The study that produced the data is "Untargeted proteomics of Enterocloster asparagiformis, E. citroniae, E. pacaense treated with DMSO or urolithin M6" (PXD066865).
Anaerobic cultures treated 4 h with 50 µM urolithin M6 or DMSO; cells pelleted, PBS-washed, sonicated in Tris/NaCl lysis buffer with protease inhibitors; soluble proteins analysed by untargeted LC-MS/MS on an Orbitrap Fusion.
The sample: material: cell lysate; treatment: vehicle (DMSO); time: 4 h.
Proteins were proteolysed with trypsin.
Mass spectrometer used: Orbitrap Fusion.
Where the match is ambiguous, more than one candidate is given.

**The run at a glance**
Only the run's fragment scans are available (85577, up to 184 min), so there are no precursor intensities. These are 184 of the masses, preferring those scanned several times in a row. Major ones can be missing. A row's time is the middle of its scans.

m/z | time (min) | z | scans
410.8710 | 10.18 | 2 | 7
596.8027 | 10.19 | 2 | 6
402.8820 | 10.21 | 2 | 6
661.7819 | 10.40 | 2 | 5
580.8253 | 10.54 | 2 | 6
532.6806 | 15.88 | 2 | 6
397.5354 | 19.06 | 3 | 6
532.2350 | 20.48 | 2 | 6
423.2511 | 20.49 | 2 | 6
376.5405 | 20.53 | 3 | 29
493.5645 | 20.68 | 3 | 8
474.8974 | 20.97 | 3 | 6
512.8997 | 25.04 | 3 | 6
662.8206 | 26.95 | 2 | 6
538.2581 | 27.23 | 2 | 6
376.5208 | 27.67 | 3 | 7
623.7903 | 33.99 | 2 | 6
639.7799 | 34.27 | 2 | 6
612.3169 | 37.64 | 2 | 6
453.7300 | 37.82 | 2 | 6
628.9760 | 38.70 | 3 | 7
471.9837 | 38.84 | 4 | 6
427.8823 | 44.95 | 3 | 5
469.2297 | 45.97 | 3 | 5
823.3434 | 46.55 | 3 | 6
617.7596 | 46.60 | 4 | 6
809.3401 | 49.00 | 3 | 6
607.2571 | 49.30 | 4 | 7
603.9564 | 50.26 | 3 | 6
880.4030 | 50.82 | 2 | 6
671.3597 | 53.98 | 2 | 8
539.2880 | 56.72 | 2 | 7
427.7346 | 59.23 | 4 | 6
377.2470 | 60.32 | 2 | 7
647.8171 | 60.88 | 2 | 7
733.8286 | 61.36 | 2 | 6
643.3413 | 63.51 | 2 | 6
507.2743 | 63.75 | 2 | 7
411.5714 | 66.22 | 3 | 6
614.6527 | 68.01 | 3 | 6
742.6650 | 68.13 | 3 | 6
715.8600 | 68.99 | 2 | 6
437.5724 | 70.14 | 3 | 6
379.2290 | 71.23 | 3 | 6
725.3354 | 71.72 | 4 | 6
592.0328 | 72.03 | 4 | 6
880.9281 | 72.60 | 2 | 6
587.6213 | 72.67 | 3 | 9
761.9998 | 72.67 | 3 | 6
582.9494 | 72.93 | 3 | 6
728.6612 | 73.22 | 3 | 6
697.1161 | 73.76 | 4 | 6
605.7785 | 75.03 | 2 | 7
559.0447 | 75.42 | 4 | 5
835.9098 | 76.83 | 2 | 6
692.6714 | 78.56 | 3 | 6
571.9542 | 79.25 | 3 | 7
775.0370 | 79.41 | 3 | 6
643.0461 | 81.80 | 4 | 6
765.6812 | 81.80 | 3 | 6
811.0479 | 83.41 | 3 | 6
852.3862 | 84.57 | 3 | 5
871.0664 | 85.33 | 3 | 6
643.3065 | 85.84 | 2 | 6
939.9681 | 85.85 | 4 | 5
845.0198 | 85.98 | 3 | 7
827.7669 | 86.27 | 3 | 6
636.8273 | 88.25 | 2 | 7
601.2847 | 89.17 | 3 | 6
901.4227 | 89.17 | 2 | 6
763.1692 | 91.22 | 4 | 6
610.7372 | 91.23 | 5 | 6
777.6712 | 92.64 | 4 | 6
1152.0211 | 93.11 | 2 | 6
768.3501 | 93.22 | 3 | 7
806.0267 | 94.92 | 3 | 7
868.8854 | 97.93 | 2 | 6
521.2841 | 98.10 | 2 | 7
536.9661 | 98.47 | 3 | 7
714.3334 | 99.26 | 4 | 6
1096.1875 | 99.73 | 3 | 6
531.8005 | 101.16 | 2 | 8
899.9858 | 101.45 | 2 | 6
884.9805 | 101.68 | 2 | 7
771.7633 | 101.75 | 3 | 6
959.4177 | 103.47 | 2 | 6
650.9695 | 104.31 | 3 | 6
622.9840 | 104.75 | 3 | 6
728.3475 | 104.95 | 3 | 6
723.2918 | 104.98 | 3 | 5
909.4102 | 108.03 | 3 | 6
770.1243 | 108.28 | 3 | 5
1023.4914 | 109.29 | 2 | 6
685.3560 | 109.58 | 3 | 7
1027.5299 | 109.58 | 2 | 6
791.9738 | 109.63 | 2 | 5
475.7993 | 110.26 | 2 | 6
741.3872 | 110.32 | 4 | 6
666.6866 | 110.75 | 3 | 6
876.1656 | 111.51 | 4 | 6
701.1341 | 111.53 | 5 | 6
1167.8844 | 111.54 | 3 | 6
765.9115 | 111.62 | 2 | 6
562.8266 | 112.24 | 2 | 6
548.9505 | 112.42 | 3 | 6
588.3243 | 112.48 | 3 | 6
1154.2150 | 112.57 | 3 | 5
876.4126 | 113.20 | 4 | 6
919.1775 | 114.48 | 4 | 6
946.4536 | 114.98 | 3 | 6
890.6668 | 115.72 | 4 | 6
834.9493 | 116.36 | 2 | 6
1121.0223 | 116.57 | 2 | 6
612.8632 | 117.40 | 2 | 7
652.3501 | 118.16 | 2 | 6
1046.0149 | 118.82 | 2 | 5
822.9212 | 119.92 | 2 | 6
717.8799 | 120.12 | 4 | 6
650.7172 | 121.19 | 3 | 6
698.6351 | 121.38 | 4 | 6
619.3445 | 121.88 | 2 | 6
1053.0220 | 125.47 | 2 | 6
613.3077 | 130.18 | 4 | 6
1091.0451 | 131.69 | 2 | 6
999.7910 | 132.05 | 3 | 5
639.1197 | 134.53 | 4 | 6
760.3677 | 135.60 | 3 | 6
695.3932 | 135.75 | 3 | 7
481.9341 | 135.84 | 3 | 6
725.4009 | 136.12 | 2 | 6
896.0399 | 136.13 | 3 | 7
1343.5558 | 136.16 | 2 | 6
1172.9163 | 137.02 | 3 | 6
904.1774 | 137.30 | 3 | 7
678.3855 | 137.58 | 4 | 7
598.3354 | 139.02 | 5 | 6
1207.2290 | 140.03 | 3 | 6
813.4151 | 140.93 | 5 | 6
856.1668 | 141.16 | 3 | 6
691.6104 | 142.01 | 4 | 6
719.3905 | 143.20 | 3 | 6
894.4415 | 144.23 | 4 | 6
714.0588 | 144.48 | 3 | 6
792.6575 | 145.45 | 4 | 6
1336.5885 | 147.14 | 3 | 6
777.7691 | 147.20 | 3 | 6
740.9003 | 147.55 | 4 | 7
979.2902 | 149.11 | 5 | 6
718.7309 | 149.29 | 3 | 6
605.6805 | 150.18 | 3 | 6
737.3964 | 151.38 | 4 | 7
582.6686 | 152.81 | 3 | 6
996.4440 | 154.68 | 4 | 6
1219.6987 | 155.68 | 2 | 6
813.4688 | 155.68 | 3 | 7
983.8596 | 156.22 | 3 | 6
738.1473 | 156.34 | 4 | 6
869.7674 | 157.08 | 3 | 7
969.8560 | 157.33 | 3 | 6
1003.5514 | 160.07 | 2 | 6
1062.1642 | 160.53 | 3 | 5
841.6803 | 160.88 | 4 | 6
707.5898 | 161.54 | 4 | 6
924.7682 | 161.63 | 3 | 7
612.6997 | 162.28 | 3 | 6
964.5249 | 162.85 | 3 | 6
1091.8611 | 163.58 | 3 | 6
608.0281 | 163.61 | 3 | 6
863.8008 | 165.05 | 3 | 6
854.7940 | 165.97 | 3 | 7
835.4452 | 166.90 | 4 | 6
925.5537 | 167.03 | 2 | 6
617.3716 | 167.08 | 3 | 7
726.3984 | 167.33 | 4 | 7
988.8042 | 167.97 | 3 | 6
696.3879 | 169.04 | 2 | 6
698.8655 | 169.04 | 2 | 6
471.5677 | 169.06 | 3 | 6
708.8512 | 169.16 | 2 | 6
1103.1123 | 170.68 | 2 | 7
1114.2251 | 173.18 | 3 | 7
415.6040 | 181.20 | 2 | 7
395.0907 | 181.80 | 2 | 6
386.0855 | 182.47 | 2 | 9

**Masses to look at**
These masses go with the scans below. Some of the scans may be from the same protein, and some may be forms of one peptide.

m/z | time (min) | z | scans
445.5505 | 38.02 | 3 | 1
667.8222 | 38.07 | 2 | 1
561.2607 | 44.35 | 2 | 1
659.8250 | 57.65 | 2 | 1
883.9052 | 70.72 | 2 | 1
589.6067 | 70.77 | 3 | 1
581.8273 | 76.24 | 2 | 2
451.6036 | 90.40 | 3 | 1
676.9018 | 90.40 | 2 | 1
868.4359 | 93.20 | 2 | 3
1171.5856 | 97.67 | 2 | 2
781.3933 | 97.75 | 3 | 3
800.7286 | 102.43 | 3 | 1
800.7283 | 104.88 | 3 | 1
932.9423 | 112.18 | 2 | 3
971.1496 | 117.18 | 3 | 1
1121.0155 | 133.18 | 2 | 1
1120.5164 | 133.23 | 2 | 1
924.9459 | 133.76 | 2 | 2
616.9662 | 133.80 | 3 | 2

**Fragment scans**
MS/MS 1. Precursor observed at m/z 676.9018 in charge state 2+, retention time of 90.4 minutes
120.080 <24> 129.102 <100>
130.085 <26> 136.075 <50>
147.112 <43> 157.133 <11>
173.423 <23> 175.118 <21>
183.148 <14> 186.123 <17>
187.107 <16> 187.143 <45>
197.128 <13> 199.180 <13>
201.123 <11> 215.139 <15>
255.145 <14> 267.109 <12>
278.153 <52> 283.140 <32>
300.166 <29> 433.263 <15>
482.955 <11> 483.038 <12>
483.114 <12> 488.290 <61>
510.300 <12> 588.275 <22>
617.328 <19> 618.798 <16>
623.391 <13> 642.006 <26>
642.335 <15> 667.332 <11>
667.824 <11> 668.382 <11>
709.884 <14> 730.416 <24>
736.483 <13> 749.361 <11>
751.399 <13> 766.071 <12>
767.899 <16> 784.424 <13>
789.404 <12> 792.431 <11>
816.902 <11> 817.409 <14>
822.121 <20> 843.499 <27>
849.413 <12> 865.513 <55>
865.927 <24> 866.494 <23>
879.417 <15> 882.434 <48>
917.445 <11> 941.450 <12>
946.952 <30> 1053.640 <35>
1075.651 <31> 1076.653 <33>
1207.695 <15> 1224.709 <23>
Possible peptides: {"KGNPILLEPIMK": 0.99}
From: Elongation factor G (fusA, A0A3E2VS62, Enterocloster citroniae)
Peak assignments:
129.102 → y1-H2O+
130.085 → y1-NH3+
147.112 → y1+
186.123 → b2+
278.153 → y2+
283.140 → b3-NH3+
300.166 → b3+
433.263 → b8++
488.290 → y4+
510.300 → b5+
617.328 → y5+
623.391 → b6+
668.382 → parent-NH3++
730.416 → y6+
736.483 → b7+
843.499 → y7+
865.513 → b8+
1053.640 → y9+
1075.651 → b10+
1076.653 → b10+ M+1
1207.695 → y11-NH3+
1224.709 → y11+

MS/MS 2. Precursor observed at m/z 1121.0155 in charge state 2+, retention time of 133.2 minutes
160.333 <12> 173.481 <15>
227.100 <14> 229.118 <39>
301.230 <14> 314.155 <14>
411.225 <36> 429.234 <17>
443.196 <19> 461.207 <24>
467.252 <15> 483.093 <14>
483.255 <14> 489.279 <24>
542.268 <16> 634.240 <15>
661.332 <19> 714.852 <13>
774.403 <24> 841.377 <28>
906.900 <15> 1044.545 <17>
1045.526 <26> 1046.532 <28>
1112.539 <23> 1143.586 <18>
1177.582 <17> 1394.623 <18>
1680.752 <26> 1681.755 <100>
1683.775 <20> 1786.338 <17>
Possible peptides: {"VEVTMPEDYMGDVIGDINSR with an M+1 precursor": 0.90}
From: Elongation factor G (fusA, A0A3E2VS62, Enterocloster citroniae)
Peak assignments:
229.118 → b2+
411.225 → b4-H2O+
429.234 → b4+
461.207 → internal EVTM
489.279 → y4+
542.268 → b5-H2O+
661.332 → y6+
774.403 → y7+
1045.526 → y10+
1046.532 → y10+ M+1
1680.752 → y15+
1681.755 → y15+ M+1

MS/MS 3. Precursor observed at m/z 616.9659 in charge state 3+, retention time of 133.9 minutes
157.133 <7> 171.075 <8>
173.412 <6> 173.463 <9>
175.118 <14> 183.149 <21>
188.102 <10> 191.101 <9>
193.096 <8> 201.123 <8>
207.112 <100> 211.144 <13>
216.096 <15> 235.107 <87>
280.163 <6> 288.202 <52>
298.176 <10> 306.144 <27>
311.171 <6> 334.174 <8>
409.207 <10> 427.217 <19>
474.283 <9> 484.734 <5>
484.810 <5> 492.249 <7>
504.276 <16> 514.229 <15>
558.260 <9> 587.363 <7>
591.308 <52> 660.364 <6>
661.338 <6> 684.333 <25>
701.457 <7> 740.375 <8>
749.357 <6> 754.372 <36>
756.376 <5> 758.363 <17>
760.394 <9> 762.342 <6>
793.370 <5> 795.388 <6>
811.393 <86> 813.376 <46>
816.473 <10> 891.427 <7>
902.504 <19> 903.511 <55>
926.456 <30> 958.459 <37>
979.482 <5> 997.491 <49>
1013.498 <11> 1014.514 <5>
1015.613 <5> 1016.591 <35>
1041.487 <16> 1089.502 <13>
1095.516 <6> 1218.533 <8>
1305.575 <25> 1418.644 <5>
Possible peptides: {"AYVPLSEMFGYSTDLR": 0.99}
From: Elongation factor G (fusA, A0A3E2VS62, Enterocloster citroniae)
Peak assignments:
175.118 → y1+
183.149 → internal PL-CO
201.123 → internal LS
207.112 → a2+
211.144 → internal PL
235.107 → b2+
280.163 → internal PLS-H2O
288.202 → y2+
298.176 → internal PLS
334.174 → b3+
427.217 → internal PLSE
504.276 → y4+
558.260 → internal PLSEM
591.308 → y5+
749.357 → y13-H2O++
754.372 → y6+
758.363 → y13++
811.393 → y7+
891.427 → b8+
958.459 → y8+
1089.502 → y9+
1095.516 → b10+
1218.533 → y10+
1305.575 → y11+

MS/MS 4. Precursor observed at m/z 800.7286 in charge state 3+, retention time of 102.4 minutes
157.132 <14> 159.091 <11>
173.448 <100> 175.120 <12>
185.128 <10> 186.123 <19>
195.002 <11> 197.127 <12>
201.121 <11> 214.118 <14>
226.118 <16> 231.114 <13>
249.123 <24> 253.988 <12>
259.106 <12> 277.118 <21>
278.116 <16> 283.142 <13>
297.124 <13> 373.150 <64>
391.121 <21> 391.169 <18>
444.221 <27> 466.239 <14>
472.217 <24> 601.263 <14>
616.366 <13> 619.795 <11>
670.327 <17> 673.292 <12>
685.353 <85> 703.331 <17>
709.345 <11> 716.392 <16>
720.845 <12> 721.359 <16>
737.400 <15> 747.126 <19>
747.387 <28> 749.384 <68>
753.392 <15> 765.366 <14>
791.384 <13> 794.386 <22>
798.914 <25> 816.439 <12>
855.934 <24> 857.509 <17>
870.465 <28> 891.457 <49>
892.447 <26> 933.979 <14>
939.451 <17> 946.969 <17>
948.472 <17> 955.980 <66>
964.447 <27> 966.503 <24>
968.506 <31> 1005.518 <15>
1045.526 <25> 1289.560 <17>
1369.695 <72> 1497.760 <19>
Possible peptides: {"EFNVEANVGAPQVAYK[+58.0055]ETFTK": 0.30}
From: Elongation factor G (fusA, A0A3E2VS62, Enterocloster citroniae), if the peptide is right
Peak assignments:
186.123 → internal NV-CO
214.118 → internal NV
226.118 → internal PQ
249.123 → a2+
259.106 → b2-H2O+
277.118 → b2+
373.150 → b3-H2O+
391.169 → b3+
472.217 → b4-H2O+
601.263 → b5-H2O+
673.292 → b6-NH3+
685.353 → y11++
749.384 → y13++
794.386 → y6-NH3+
798.914 → y14++
855.934 → y15++
891.457 → y16++
946.969 → y17-H2O++
955.980 → y17++
1005.518 → y18++
1045.526 → y8+
1369.695 → y11+
1497.760 → y13+

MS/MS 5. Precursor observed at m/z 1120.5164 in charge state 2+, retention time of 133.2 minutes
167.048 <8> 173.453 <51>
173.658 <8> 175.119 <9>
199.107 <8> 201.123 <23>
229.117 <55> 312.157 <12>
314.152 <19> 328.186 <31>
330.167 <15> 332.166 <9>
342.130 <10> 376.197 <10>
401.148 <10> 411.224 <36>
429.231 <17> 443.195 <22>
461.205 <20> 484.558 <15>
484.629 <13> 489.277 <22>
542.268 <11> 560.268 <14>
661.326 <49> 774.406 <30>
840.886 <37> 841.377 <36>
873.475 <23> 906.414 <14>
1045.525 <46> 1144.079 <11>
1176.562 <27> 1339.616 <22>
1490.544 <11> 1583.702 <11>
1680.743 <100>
Possible peptides: {"VEVTMPEDYMGDVIGDINSR": 0.99}
From: Elongation factor G (fusA, A0A3E2VS62, Enterocloster citroniae)
Peak assignments:
175.119 → y1+
201.123 → a2+
229.117 → b2+
312.157 → internal EVT-H2O
314.152 → internal VTM-H2O
328.186 → b3+
330.167 → internal EVT
332.166 → internal VTM
342.130 → internal PED
376.197 → y3+
411.224 → b4-H2O+
429.231 → b4+
461.205 → internal EVTM
489.277 → y4+
542.268 → b5-H2O+
560.268 → b5+
661.326 → y6+
774.406 → y7+
840.886 → y15++
873.475 → y8+
906.414 → y16++
1045.525 → y10+
1176.562 → y11+
1339.616 → y12+
1583.702 → y14+
1680.743 → y15+

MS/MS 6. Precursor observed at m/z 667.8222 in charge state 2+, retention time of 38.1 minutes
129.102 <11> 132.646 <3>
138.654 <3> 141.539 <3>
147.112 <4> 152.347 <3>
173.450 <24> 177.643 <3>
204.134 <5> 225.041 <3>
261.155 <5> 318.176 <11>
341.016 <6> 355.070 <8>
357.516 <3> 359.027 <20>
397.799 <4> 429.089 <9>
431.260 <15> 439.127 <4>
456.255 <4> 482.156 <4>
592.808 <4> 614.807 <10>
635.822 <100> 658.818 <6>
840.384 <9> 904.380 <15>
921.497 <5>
Possible peptides: {"GRIEGM[+15.9949]EDIGGGK": 0.99}
From: Elongation factor G (fusA, A0A3E2VS62, Enterocloster citroniae)
Peak assignments:
129.102 → y1-H2O+
147.112 → y1+
204.134 → y2+
261.155 → y3+
318.176 → y4+
431.260 → y5+
456.255 → b4+
635.822 → parent-CH4SO++
658.818 → parent-H2O++
840.384 → b8-CH4SO+
904.380 → b8+

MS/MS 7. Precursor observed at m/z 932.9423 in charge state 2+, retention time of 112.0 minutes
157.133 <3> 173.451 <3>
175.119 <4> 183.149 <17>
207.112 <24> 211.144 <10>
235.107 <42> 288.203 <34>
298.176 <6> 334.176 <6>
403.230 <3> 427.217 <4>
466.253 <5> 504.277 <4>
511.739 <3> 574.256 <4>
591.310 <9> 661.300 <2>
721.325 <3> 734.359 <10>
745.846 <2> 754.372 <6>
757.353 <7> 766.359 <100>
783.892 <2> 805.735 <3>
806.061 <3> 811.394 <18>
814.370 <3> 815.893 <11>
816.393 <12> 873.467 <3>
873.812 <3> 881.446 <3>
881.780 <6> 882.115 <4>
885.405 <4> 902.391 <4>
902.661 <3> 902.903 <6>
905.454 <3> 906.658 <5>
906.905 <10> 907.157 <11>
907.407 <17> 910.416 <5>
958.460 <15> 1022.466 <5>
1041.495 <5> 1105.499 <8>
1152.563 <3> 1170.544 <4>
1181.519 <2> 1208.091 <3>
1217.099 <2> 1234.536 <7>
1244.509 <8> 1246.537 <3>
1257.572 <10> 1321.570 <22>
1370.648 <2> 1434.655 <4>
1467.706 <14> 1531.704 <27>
Compared with scan 3, the neutral mass is about 15.99 Da heavier. The peaks in common include scan 3's b3+, y1+, y2+, y4+, y5+, y6+, y7+ and y8+. Shifted by that mass, divided by the ion's charge: scan 3's y9+ to 1105.499, y10+ to 1234.536, y11+ to 1321.570, y13++ to 766.359.
Possible peptides: {"AYVPLSEM[+15.9949]FGYSTDLR": 0.99}
From: Elongation factor G (fusA, A0A3E2VS62, Enterocloster citroniae)
Peak assignments:
175.119 → y1+
183.149 → internal PL-CO
207.112 → a2+
211.144 → internal PL
235.107 → b2+
288.203 → y2+
298.176 → internal PLS
334.176 → b3+
403.230 → y3+
427.217 → internal PLSE
504.277 → y4+
574.256 → internal PLSEM[+15.9949]
591.310 → y5+
721.325 → internal PLSEM[+15.9949]F
734.359 → y13-CH4SO++
754.372 → y6+
757.353 → y13-H2O++
766.359 → y13++
783.892 → y14-CH4SO++
811.394 → y7+
815.893 → y14++
816.393 → y14++ M+1
958.460 → y8+
1041.495 → y9-CH4SO+
1105.499 → y9+
1170.544 → y10-CH4SO+
1234.536 → y10+
1257.572 → y11-CH4SO+
1321.570 → y11+
1370.648 → y12-CH4SO+
1434.655 → y12+
1467.706 → y13-CH4SO+
1531.704 → y13+

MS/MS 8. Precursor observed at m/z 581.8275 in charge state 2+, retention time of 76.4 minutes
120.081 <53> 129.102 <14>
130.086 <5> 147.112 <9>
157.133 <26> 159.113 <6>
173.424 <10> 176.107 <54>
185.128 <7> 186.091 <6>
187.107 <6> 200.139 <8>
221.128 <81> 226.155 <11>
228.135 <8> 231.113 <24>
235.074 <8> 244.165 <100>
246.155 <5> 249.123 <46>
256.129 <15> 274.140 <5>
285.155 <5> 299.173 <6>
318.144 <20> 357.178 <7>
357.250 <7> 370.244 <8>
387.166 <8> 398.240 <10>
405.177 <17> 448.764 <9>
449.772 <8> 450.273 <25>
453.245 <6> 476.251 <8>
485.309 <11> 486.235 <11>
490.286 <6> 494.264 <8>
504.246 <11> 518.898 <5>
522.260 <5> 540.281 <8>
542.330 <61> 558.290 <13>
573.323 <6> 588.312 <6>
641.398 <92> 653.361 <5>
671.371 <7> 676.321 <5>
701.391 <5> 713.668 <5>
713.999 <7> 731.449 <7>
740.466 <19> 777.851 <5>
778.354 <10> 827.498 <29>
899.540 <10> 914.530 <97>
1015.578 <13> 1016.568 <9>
Possible peptides: {"FTSSVVGGAIPK": 0.99}
From: Elongation factor G (fusA, A0A3E2VS62, Enterocloster citroniae)
Peak assignments:
120.081 → imm F
129.102 → y1-H2O+
130.086 → y1-NH3+
147.112 → y1+
157.133 → internal AI-CO
159.113 → internal SV-CO
185.128 → internal AI
187.107 → internal SV
221.128 → a2+
226.155 → y2-H2O+
231.113 → b2-H2O+
244.165 → y2+
249.123 → b2+
256.129 → internal SSV-H2O
274.140 → internal SSV
285.155 → internal VGGA
299.173 → internal GGAI
318.144 → b3-H2O+
357.250 → y3+
405.177 → b4-H2O+
448.764 → y10-H2O++
485.309 → y5+
494.264 → a5+
504.246 → b5-H2O+
522.260 → b5+
542.330 → y6+
641.398 → y7+
740.466 → y8+
827.498 → y9+
914.530 → y10+
1015.578 → y11+

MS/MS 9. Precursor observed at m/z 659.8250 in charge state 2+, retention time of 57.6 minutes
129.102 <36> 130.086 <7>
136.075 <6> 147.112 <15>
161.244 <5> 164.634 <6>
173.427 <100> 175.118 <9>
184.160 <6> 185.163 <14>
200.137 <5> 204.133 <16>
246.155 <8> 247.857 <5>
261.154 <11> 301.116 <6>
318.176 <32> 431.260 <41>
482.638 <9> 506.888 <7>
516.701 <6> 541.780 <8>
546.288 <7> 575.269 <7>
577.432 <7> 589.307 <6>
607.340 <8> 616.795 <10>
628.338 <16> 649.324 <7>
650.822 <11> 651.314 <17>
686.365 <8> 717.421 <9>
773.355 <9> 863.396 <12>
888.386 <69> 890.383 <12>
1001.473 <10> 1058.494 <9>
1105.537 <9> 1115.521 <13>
Against scan 6, the neutral mass is about 15.99 Da lighter. Shared peaks include that scan's y1+, y2+, y3+, y4+ and y5+. Shifted by that mass: that scan's b8+ to 888.386.
Possible peptides: {"GRIEGMEDIGGGK": 0.99}
From: Elongation factor G (fusA, A0A3E2VS62, Enterocloster citroniae)
Peak assignments:
129.102 → y1-H2O+
130.086 → y1-NH3+
147.112 → y1+
204.133 → y2+
261.154 → y3+
318.176 → y4+
431.260 → y5+
546.288 → y6+
650.822 → parent-H2O++
651.314 → parent-NH3++
773.355 → b7+
863.396 → y9+
888.386 → b8+
1001.473 → b9+
1058.494 → b10+
1105.537 → y11+
1115.521 → b11+

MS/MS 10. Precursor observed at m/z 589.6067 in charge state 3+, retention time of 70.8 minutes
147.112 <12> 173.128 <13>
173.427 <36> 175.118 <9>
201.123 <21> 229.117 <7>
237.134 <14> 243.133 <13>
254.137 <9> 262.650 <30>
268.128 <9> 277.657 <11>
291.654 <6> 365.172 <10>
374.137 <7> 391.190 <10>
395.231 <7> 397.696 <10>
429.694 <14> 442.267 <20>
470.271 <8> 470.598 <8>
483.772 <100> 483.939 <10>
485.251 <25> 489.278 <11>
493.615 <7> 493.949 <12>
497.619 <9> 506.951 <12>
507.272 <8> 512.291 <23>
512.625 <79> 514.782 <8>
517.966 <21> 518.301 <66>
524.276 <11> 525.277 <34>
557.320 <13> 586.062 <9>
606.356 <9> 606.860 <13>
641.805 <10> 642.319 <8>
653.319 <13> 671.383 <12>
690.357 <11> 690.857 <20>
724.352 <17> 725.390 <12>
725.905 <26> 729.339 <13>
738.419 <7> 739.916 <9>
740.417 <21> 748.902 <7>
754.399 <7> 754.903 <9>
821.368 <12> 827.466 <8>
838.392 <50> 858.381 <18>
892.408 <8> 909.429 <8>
Possible peptides: {"VHFTPM[+15.9949]EANAEETFK": 0.99}
From: Elongation factor G (fusA, A0A3E2VS62, Enterocloster citroniae)
Peak assignments:
147.112 → y1+
237.134 → b2+
243.133 → b4++
291.654 → b5++
365.172 → b6++
374.137 → internal PM[+15.9949]E
395.231 → y3+
429.694 → b7++
485.251 → b4+
524.276 → y4+
653.319 → y5+
724.352 → y6+
729.339 → b6+
821.368 → y7-NH3+
838.392 → y7+
858.381 → b7+
892.408 → y8-NH3+
909.429 → y8+

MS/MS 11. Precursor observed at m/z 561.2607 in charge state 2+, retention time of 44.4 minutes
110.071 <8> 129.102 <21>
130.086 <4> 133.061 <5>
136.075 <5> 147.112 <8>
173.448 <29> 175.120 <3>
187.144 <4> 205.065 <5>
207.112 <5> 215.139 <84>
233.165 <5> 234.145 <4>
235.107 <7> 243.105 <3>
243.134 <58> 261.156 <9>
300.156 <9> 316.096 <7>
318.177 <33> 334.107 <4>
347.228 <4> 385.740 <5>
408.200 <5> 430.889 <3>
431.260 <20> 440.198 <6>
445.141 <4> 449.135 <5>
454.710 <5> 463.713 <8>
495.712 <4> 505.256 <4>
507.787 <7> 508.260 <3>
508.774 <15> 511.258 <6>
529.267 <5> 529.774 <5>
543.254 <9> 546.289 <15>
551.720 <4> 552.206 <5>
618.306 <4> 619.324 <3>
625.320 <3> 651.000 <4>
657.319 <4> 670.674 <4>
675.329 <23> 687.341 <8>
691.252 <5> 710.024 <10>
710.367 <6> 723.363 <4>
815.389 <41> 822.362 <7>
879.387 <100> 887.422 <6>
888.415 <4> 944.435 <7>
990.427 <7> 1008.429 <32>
Relative to scan 6, the neutral mass is about 213.12 Da lighter. The peaks in common include that scan's y1+, y3+, y4+ and y5+. Moved by the same mass: scan 6's b4+ to 243.134 (b2+ here), b8+ to 691.252 (b6+ here).
Possible peptides: {"IEGM[+15.9949]EDIGGGK": 0.99}
From: Elongation factor G (fusA, A0A3E2VS62, Enterocloster citroniae)
Peak assignments:
129.102 → y1-H2O+
130.086 → y1-NH3+
147.112 → y1+
205.065 → internal GM[+15.9949]
215.139 → a2+
243.134 → b2+
261.156 → y3+
300.156 → b3+
316.096 → internal EGM[+15.9949]-H2O
318.177 → y4+
334.107 → internal EGM[+15.9949]
408.200 → y9-CH4SO++
431.260 → y5+
440.198 → y9++
449.135 → internal GM[+15.9949]ED
495.712 → y10-H2O++
529.267 → y6-NH3+
546.289 → y6+
657.319 → y7-H2O+
675.329 → y7+
691.252 → b6+
815.389 → y9-CH4SO+
822.362 → y8+
879.387 → y9+
944.435 → y10-CH4SO+
990.427 → y10-H2O+
1008.429 → y10+

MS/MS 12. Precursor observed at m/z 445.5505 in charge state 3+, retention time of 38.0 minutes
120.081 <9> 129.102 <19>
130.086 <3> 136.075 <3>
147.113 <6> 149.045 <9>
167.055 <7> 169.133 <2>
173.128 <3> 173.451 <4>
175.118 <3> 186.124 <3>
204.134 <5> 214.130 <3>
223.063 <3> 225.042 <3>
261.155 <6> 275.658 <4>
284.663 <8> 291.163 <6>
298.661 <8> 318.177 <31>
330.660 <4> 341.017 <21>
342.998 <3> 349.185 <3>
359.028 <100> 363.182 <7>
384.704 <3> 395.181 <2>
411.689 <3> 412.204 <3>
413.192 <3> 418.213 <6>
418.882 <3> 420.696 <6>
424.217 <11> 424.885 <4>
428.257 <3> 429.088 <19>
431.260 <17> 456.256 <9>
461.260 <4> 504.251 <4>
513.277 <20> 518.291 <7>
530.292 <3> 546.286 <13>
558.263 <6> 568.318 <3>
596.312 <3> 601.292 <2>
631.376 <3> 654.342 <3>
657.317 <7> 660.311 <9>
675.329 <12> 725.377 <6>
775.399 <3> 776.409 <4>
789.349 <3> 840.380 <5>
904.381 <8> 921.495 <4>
The same neutral mass as scan 6, in a different charge state and at about the same time. The peaks in common include that scan's b4+, b8+, y1+, y2+, y3+, y4+ and y5+.
Possible peptides: {"GRIEGM[+15.9949]EDIGGGK": 0.99}
From: Elongation factor G (fusA, A0A3E2VS62, Enterocloster citroniae)
Peak assignments:
129.102 → y1-H2O+
130.086 → y1-NH3+
147.113 → y1+
186.124 → y2-H2O+
204.134 → y2+
214.130 → b2+
261.155 → y3+
318.177 → y4+
330.660 → b6++
395.181 → b7++
411.689 → y8++
424.217 → parent-CH4SO+++
431.260 → y5+
456.256 → b4+
513.277 → b5+
546.286 → y6+
596.312 → b6-CH4SO+
657.317 → y7-H2O+
660.311 → b6+
675.329 → y7+
789.349 → b7+
840.380 → b8-CH4SO+
904.381 → b8+

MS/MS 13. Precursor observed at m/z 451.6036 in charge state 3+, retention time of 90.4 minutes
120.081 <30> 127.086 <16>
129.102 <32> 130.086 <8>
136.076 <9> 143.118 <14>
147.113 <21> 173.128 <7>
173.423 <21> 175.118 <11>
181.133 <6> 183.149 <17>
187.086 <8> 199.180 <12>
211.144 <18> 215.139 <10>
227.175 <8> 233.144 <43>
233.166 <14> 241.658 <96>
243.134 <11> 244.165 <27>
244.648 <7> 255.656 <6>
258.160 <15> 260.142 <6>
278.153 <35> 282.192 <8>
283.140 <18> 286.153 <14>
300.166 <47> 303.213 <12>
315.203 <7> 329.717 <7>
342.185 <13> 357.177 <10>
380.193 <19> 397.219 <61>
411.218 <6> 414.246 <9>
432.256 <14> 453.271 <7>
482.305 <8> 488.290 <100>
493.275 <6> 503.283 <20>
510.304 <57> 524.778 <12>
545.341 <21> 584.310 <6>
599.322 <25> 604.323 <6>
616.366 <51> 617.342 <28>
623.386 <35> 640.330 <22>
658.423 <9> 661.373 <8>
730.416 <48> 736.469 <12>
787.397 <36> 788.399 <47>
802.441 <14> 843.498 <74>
Same neutral mass as scan 1, in a different charge state and at about the same time. Shared peaks include scan 1's b5+, b6+, b7+, y1+, y2+, y4+, y6+ and y7+.
Possible peptides: {"KGNPILLEPIMK": 0.99}
From: Elongation factor G (fusA, A0A3E2VS62, Enterocloster citroniae)
Peak assignments:
129.102 → y1-H2O+
130.086 → y1-NH3+
147.113 → y1+
183.149 → internal PI-CO
199.180 → internal IL-CO
211.144 → internal PI
215.139 → internal LE-CO
227.175 → internal IL
243.134 → internal LE
244.648 → y4++
255.656 → b5++
260.142 → y2-H2O+
278.153 → y2+
283.140 → b3-NH3+
300.166 → b3+
342.185 → internal PIM
380.193 → b4-NH3+
397.219 → b4+
453.271 → internal LLEP
482.305 → a5+
488.290 → y4+
493.275 → b5-NH3+
510.304 → b5+
599.322 → y5-H2O+
623.386 → b6+
730.416 → y6+
736.469 → b7+
843.498 → y7+

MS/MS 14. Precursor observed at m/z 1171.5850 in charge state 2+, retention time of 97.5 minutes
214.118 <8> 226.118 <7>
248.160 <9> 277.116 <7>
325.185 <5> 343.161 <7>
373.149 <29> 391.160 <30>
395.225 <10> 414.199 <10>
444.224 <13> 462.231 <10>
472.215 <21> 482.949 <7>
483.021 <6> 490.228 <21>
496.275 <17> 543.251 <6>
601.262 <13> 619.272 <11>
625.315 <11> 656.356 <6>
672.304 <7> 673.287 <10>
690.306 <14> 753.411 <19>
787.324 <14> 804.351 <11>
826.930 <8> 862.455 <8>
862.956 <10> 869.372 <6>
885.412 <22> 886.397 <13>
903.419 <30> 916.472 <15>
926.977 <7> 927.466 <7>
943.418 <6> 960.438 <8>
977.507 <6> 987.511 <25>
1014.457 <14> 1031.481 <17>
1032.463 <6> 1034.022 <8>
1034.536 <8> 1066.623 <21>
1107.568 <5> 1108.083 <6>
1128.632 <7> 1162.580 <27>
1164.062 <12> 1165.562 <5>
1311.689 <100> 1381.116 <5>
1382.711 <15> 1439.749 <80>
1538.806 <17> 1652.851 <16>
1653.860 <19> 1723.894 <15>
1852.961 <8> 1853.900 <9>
Possible peptides: {"EFNVEANVGAPQVAYKETFTK": 0.99}
From: Elongation factor G (fusA, A0A3E2VS62, Enterocloster citroniae)
Peak assignments:
214.118 → internal NV
226.118 → internal PQ
248.160 → y2+
277.116 → b2+
325.185 → internal PQV
343.161 → internal NVE
373.149 → b3-H2O+
391.160 → b3+
395.225 → y3+
414.199 → internal NVEA
462.231 → a4+
472.215 → b4-H2O+
490.228 → b4+
496.275 → y4+
601.262 → b5-H2O+
619.272 → b5+
625.315 → y5+
656.356 → y11++
672.304 → b6-H2O+
673.287 → b6-NH3+
690.306 → b6+
753.411 → y6+
787.324 → b7-NH3+
804.351 → b7+
826.930 → y15++
862.455 → y16++
862.956 → y16++ M+1
885.412 → b8-H2O+
886.397 → b8-NH3+
903.419 → b8+
916.472 → y7+
926.977 → y17++
943.418 → b9-NH3+
960.438 → b9+
987.511 → y8+
1014.457 → b10-NH3+
1031.481 → b10+
1162.580 → parent-H2O++
1311.689 → y11+
1382.711 → y12+
1439.749 → y13+
1538.806 → y14+
1652.851 → y15+
1653.860 → y15+ M+1
1723.894 → y16+
1852.961 → y17+

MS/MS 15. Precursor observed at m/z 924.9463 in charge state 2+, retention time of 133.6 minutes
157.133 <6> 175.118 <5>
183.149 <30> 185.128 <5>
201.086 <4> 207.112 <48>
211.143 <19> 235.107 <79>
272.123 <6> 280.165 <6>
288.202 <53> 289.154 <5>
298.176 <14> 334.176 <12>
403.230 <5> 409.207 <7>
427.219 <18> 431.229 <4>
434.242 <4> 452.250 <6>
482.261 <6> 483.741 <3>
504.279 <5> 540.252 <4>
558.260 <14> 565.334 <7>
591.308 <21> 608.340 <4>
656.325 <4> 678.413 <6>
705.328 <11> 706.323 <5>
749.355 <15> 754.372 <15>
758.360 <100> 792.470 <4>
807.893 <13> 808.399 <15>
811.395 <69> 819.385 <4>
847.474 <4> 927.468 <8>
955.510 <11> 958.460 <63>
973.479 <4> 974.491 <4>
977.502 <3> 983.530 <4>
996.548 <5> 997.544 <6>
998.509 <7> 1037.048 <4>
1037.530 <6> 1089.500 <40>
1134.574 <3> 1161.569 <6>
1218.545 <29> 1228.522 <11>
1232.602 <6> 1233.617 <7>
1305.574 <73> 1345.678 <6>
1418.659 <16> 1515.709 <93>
Same neutral mass as scan 3, at another charge and at about the same time. Shared peaks include scan 3's y5+, y6+, y7+, y8+, y9+, y10+, y11+ and y13++.
Possible peptides: {"AYVPLSEMFGYSTDLR": 0.99}
From: Elongation factor G (fusA, A0A3E2VS62, Enterocloster citroniae)
Peak assignments:
175.118 → y1+
183.149 → internal PL-CO
207.112 → a2+
211.143 → internal PL
235.107 → b2+
280.165 → internal PLS-H2O
288.202 → y2+
298.176 → internal PLS
334.176 → b3+
403.230 → y3+
427.219 → internal PLSE
431.229 → b4+
504.279 → y4+
558.260 → internal PLSEM
591.308 → y5+
705.328 → internal PLSEMF
749.355 → y13-H2O++
754.372 → y6+
758.360 → y13++
807.893 → y14++
808.399 → y14++ M+1
811.395 → y7+
958.460 → y8+
1089.500 → y9+
1218.545 → y10+
1305.574 → y11+
1418.659 → y12+
1515.709 → y13+

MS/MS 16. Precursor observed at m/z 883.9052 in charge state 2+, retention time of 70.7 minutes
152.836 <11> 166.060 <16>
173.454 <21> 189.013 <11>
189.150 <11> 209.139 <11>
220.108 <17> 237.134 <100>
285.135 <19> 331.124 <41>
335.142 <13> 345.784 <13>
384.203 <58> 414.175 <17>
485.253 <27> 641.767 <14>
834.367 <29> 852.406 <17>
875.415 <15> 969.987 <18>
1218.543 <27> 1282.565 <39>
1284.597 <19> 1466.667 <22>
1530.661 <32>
Possible peptides: {"VHFTPM[+15.9949]EANAEETFK": 0.90}
From: Elongation factor G (fusA, A0A3E2VS62, Enterocloster citroniae)
Peak assignments:
209.139 → a2+
237.134 → b2+
285.135 → internal HF
384.203 → b3+
485.253 → b4+
834.367 → y14++
1282.565 → y11+
1530.661 → y13+

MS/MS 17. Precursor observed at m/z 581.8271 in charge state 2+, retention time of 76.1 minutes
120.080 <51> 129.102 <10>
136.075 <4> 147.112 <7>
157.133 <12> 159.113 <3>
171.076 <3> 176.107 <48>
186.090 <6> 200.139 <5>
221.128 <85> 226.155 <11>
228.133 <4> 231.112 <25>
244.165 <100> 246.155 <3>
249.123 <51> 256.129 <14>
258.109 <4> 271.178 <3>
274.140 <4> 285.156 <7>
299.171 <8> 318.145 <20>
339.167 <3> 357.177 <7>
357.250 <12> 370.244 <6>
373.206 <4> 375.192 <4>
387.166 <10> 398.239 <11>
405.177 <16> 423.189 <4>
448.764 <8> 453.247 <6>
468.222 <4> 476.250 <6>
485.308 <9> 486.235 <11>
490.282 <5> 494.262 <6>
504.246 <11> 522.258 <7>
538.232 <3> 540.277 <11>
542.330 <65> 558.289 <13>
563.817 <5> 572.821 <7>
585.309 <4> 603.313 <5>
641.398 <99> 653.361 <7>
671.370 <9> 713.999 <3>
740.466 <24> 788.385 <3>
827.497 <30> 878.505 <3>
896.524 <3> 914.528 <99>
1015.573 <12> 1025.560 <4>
The same precursor as scan 8 and at about the same time. Recurring here: that scan's y3+, y5+, y6+, y7+, y8+, y9+, y10+ and y11+.
Possible peptides: {"FTSSVVGGAIPK": 0.99}
From: Elongation factor G (fusA, A0A3E2VS62, Enterocloster citroniae)
Peak assignments:
120.080 → imm F
129.102 → y1-H2O+
147.112 → y1+
221.128 → a2+
226.155 → y2-H2O+
231.112 → b2-H2O+
244.165 → y2+
249.123 → b2+
256.129 → internal SSV-H2O
274.140 → internal SSV
285.156 → internal VGGA
299.171 → internal GGAI
318.145 → b3-H2O+
357.250 → y3+
373.206 → internal SSVV
405.177 → b4-H2O+
423.189 → b4+
448.764 → y10-H2O++
485.308 → y5+
494.262 → a5+
504.246 → b5-H2O+
522.258 → b5+
542.330 → y6+
572.821 → parent-H2O++
603.313 → b6-H2O+
641.398 → y7+
740.466 → y8+
827.497 → y9+
896.524 → y10-H2O+
914.528 → y10+
1015.573 → y11+

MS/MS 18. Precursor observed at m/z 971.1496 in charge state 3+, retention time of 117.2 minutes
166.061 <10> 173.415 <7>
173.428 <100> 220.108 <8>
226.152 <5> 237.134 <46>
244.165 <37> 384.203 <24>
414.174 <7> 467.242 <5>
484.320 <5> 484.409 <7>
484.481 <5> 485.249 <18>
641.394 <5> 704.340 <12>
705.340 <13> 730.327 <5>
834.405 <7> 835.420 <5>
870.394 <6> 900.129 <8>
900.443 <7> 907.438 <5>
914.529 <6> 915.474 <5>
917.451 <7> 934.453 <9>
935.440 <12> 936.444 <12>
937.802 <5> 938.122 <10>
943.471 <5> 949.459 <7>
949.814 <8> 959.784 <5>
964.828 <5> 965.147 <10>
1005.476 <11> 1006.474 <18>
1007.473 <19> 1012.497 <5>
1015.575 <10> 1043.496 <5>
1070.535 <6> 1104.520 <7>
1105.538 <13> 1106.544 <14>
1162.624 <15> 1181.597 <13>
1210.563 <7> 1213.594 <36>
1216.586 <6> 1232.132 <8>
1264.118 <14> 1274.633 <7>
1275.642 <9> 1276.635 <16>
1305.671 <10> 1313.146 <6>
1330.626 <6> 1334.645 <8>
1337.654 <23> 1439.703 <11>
Possible peptides: {"VHFTPM[+15.9949]EANAEETFKFTSSVVGGAIPK with an M+1 precursor": 0.90}
From: Elongation factor G (fusA, A0A3E2VS62, Enterocloster citroniae)
Peak assignments:
226.152 → y2-H2O+
237.134 → b2+
244.165 → y2+
384.203 → b3+
467.242 → b4-H2O+
485.249 → b4+
641.394 → y7+
914.529 → y10+
1015.575 → y11+
1264.118 → y24++
1337.654 → y25++

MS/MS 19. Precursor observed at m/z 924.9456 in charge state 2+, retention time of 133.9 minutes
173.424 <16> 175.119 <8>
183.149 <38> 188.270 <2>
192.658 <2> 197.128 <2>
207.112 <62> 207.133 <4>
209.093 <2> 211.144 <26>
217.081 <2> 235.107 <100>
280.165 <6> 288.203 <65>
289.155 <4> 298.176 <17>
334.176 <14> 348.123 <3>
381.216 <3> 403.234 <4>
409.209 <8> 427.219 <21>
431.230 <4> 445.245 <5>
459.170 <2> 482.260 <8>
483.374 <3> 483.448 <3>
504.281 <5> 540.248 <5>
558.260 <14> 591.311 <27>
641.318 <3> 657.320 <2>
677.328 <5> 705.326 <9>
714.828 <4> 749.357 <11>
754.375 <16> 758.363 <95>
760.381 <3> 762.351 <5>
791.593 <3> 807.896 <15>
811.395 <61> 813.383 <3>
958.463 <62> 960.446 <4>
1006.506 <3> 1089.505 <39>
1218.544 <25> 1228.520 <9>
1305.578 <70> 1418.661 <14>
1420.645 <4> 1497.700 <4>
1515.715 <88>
Same neutral mass as scan 3, at another charge and at about the same time. The peaks in common include scan 3's y5+, y6+, y7+, y8+, y9+, y10+, y11+ and y13++.
Possible peptides: {"AYVPLSEMFGYSTDLR": 0.99}
From: Elongation factor G (fusA, A0A3E2VS62, Enterocloster citroniae)
Peak assignments:
175.119 → y1+
183.149 → internal PL-CO
197.128 → internal VP
207.112 → a2+
211.144 → internal PL
217.081 → internal SE
235.107 → b2+
280.165 → internal PLS-H2O
288.203 → y2+
298.176 → internal PLS
334.176 → b3+
348.123 → internal SEM
403.234 → y3+
427.219 → internal PLSE
431.230 → b4+
504.281 → y4+
558.260 → internal PLSEM
591.311 → y5+
705.326 → internal PLSEMF
749.357 → y13-H2O++
754.375 → y6+
758.363 → y13++
760.381 → b7+
807.896 → y14++
811.395 → y7+
958.463 → y8+
1089.505 → y9+
1218.544 → y10+
1305.578 → y11+
1418.661 → y12+
1497.700 → y13-H2O+
1515.715 → y13+

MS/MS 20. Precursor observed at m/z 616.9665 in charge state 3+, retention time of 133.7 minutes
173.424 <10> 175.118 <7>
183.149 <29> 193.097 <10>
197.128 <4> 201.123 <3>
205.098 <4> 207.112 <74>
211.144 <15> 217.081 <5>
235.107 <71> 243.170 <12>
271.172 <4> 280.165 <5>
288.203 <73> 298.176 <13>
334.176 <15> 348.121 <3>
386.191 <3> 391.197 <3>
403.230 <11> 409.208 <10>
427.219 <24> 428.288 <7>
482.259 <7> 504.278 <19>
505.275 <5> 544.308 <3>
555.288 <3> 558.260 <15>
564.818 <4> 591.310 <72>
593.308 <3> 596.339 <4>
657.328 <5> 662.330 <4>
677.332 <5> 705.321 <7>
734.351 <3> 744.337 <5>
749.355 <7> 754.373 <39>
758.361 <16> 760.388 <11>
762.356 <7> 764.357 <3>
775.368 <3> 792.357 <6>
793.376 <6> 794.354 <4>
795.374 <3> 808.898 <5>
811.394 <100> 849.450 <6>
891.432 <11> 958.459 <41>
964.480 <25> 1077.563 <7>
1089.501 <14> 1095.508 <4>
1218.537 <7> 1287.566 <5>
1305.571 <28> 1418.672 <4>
The same neutral mass as scan 15, at another charge and at about the same time. Shared peaks include that scan's y6+, y7+, y8+, y9+, y10+, y11+, y12+ and y13++.
Possible peptides: {"AYVPLSEMFGYSTDLR": 0.99}
From: Elongation factor G (fusA, A0A3E2VS62, Enterocloster citroniae)
Peak assignments:
175.118 → y1+
183.149 → internal PL-CO
197.128 → internal VP
201.123 → internal LS
205.098 → internal FG
207.112 → a2+
211.144 → internal PL
217.081 → internal SE
235.107 → b2+
280.165 → internal PLS-H2O
288.203 → y2+
298.176 → internal PLS
334.176 → b3+
348.121 → internal SEM
403.230 → y3+
427.219 → internal PLSE
504.278 → y4+
544.308 → b5+
558.260 → internal PLSEM
591.310 → y5+
749.355 → y13-H2O++
754.373 → y6+
758.361 → y13++
760.388 → b7+
793.376 → y7-H2O+
811.394 → y7+
891.432 → b8+
958.459 → y8+
1089.501 → y9+
1095.508 → b10+
1218.537 → y10+
1287.566 → y11-H2O+
1305.571 → y11+
1418.672 → y12+

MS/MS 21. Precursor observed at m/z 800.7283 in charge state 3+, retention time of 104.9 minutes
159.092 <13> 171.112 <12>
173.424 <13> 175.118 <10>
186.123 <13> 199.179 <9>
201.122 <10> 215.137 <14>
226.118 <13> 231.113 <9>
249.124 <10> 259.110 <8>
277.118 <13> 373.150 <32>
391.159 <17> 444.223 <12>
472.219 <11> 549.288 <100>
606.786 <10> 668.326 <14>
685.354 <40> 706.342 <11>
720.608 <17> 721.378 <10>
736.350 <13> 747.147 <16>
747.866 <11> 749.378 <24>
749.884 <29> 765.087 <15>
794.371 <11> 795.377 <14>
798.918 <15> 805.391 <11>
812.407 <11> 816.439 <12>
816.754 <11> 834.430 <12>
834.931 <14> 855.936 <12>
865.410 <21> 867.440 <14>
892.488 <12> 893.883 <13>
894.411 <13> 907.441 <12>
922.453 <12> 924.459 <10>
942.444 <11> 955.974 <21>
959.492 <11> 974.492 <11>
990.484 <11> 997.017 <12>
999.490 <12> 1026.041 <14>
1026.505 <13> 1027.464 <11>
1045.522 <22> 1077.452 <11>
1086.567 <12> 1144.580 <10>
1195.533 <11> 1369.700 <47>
Against scan 14, this peptide measures about 58.01 Da heavier. Shared peaks include scan 14's b2+ and b3+. Shifted by that mass, divided by the ion's charge: that scan's y7+ to 974.492, y8+ to 1045.522, y11+ to 1369.700, y11++ to 685.354, y15++ to 855.936.
Possible peptides: {"EFNVEANVGAPQVAYK[+58.0055]ETFTK": 0.65, "EFNVEANVGAPQVAYKETFTK[+58.0055]": 0.05}
From: Elongation factor G (fusA, A0A3E2VS62, Enterocloster citroniae), if the peptide is right
Peak assignments (top candidate):
226.118 → internal GAP
249.124 → a2+
259.110 → b2-H2O+
277.118 → b2+
373.150 → b3-H2O+
391.159 → b3+
472.219 → b4-H2O+
685.354 → y11++
749.378 → y13++
749.884 → y13++ M+1
798.918 → y14++
855.936 → y15++
942.444 → b9-H2O+
955.974 → y17++
974.492 → y7+
997.017 → y18-NH3++
1045.522 → y8+
1144.580 → y9+
1369.700 → y11+

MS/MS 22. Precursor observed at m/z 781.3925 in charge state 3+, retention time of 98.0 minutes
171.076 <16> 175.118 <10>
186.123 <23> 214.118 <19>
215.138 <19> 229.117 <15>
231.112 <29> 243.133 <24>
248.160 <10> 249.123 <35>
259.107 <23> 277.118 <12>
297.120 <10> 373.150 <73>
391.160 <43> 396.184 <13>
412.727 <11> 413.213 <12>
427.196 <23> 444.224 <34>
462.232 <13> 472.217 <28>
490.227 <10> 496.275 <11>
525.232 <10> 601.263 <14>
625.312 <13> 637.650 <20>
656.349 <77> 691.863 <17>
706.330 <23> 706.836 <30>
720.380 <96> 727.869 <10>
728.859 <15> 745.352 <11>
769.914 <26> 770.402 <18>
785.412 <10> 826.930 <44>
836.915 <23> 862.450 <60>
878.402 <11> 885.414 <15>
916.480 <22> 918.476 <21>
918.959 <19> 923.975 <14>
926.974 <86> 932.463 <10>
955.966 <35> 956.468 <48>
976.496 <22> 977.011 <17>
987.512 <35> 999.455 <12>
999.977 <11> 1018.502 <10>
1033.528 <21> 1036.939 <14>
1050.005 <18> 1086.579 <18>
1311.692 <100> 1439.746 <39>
Same neutral mass as scan 14, in a different charge state and at about the same time. Shared peaks include scan 14's y7+, y8+, y11+, y11++, y13+, y15++, y16++ and y17++.
Possible peptides: {"EFNVEANVGAPQVAYKETFTK": 0.99}
From: Elongation factor G (fusA, A0A3E2VS62, Enterocloster citroniae)
Peak assignments:
186.123 → internal NV-CO
214.118 → internal NV
229.117 → internal VE
248.160 → y2+
249.123 → a2+
259.107 → b2-H2O+
277.118 → b2+
373.150 → b3-H2O+
391.160 → b3+
462.232 → a4+
472.217 → b4-H2O+
490.227 → b4+
496.275 → y4+
601.263 → b5-H2O+
625.312 → y5+
656.349 → y11++
691.863 → y12++
720.380 → y13++
769.914 → y14++
826.930 → y15++
862.450 → y16++
885.414 → b8-H2O+
916.480 → y7+
926.974 → y17++
976.496 → y18++
987.512 → y8+
1033.528 → y19++
1086.579 → y9+
1311.692 → y11+
1439.746 → y13+

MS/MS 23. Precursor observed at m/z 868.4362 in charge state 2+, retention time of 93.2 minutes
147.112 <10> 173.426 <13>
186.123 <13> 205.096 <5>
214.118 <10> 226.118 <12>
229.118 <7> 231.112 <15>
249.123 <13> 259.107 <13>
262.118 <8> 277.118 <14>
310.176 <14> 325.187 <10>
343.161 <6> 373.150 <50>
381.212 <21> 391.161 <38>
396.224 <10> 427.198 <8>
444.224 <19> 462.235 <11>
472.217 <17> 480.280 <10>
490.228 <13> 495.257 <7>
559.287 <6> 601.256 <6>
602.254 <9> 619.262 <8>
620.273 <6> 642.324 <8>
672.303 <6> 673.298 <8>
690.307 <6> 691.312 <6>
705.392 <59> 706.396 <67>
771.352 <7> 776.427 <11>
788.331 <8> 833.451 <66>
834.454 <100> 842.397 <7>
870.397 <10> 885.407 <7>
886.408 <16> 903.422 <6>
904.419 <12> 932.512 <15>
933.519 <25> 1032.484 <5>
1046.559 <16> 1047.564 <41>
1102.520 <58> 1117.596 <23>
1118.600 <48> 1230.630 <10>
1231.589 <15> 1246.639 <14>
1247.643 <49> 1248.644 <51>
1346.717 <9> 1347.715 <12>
Relative to scan 14, the neutral mass is about 606.30 Da lighter. The peaks in common include scan 14's b2+, b3+, b4+, b6+ and b8+. Shifted by that mass: that scan's y6+ to 147.112 (y1+ here), y7+ to 310.176 (y2+ here), y8+ to 381.212 (y3+ here), y11+ to 705.392 (y6+ here), y12+ to 776.427 (y7+ here).
Possible peptides: {"EFNVEANVGAPQVAYK": 0.99}
From: Elongation factor G (fusA, A0A3E2VS62, Enterocloster citroniae)
Peak assignments:
147.112 → y1+
226.118 → internal GAP
249.123 → a2+
259.107 → b2-H2O+
277.118 → b2+
310.176 → y2+
325.187 → internal PQV
343.161 → internal NVE
373.150 → b3-H2O+
381.212 → y3+
391.161 → b3+
396.224 → internal APQV
462.235 → a4+
472.217 → b4-H2O+
480.280 → y4+
490.228 → b4+
559.287 → internal PQVAY
601.256 → b5-H2O+
672.303 → b6-H2O+
690.307 → b6+
705.392 → y6+
776.427 → y7+
833.451 → y8+
885.407 → b8-H2O+
903.422 → b8+
932.512 → y9+
1046.559 → y10+
1117.596 → y11+
1246.639 → y12+

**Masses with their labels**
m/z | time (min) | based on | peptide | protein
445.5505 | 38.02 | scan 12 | GRIEGM[+15.9949]EDIGGGK | fusA
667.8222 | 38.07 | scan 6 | GRIEGM[+15.9949]EDIGGGK | fusA
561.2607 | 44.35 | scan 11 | IEGM[+15.9949]EDIGGGK | fusA
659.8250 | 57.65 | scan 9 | GRIEGMEDIGGGK | fusA
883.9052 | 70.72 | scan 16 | VHFTPM[+15.9949]EANAEETFK | fusA
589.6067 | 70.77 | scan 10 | VHFTPM[+15.9949]EANAEETFK | fusA
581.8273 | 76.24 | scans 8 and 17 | FTSSVVGGAIPK | fusA
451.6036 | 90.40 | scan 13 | KGNPILLEPIMK | fusA
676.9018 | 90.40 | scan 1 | KGNPILLEPIMK | fusA
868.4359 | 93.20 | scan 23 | EFNVEANVGAPQVAYK | fusA
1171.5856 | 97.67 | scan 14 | EFNVEANVGAPQVAYKETFTK | fusA
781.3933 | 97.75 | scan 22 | EFNVEANVGAPQVAYKETFTK | fusA
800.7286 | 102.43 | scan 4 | EFNVEANVGAPQVAYK[+58.0055]ETFTK (only a guess) | fusA, if the peptide is right
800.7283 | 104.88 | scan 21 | EFNVEANVGAPQVAYK[+58.0055]ETFTK (uncertain) | fusA, if the peptide is right
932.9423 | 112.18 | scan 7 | AYVPLSEM[+15.9949]FGYSTDLR | fusA
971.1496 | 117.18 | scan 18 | VHFTPM[+15.9949]EANAEETFKFTSSVVGGAIPK with an M+1 precursor | fusA
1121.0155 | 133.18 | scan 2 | VEVTMPEDYMGDVIGDINSR with an M+1 precursor | fusA
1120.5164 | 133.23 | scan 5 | VEVTMPEDYMGDVIGDINSR | fusA
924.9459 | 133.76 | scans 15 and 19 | AYVPLSEMFGYSTDLR | fusA
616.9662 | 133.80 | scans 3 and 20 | AYVPLSEMFGYSTDLR | fusA

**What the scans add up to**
- Scans 1, 2, 3, 5, 6, 7, 8, 9, 10, 11, 12, 13, 14, 15, 16, 17, 18, 19, 20, 22 and 23: 10 peptides of Elongation factor G (fusA, A0A3E2VS62, Enterocloster citroniae). These scans cover residues 479-499, 522-548, 608-639, 641-653 and 657-672 of its 705 residues. Scans 4 and 21 may belong here too.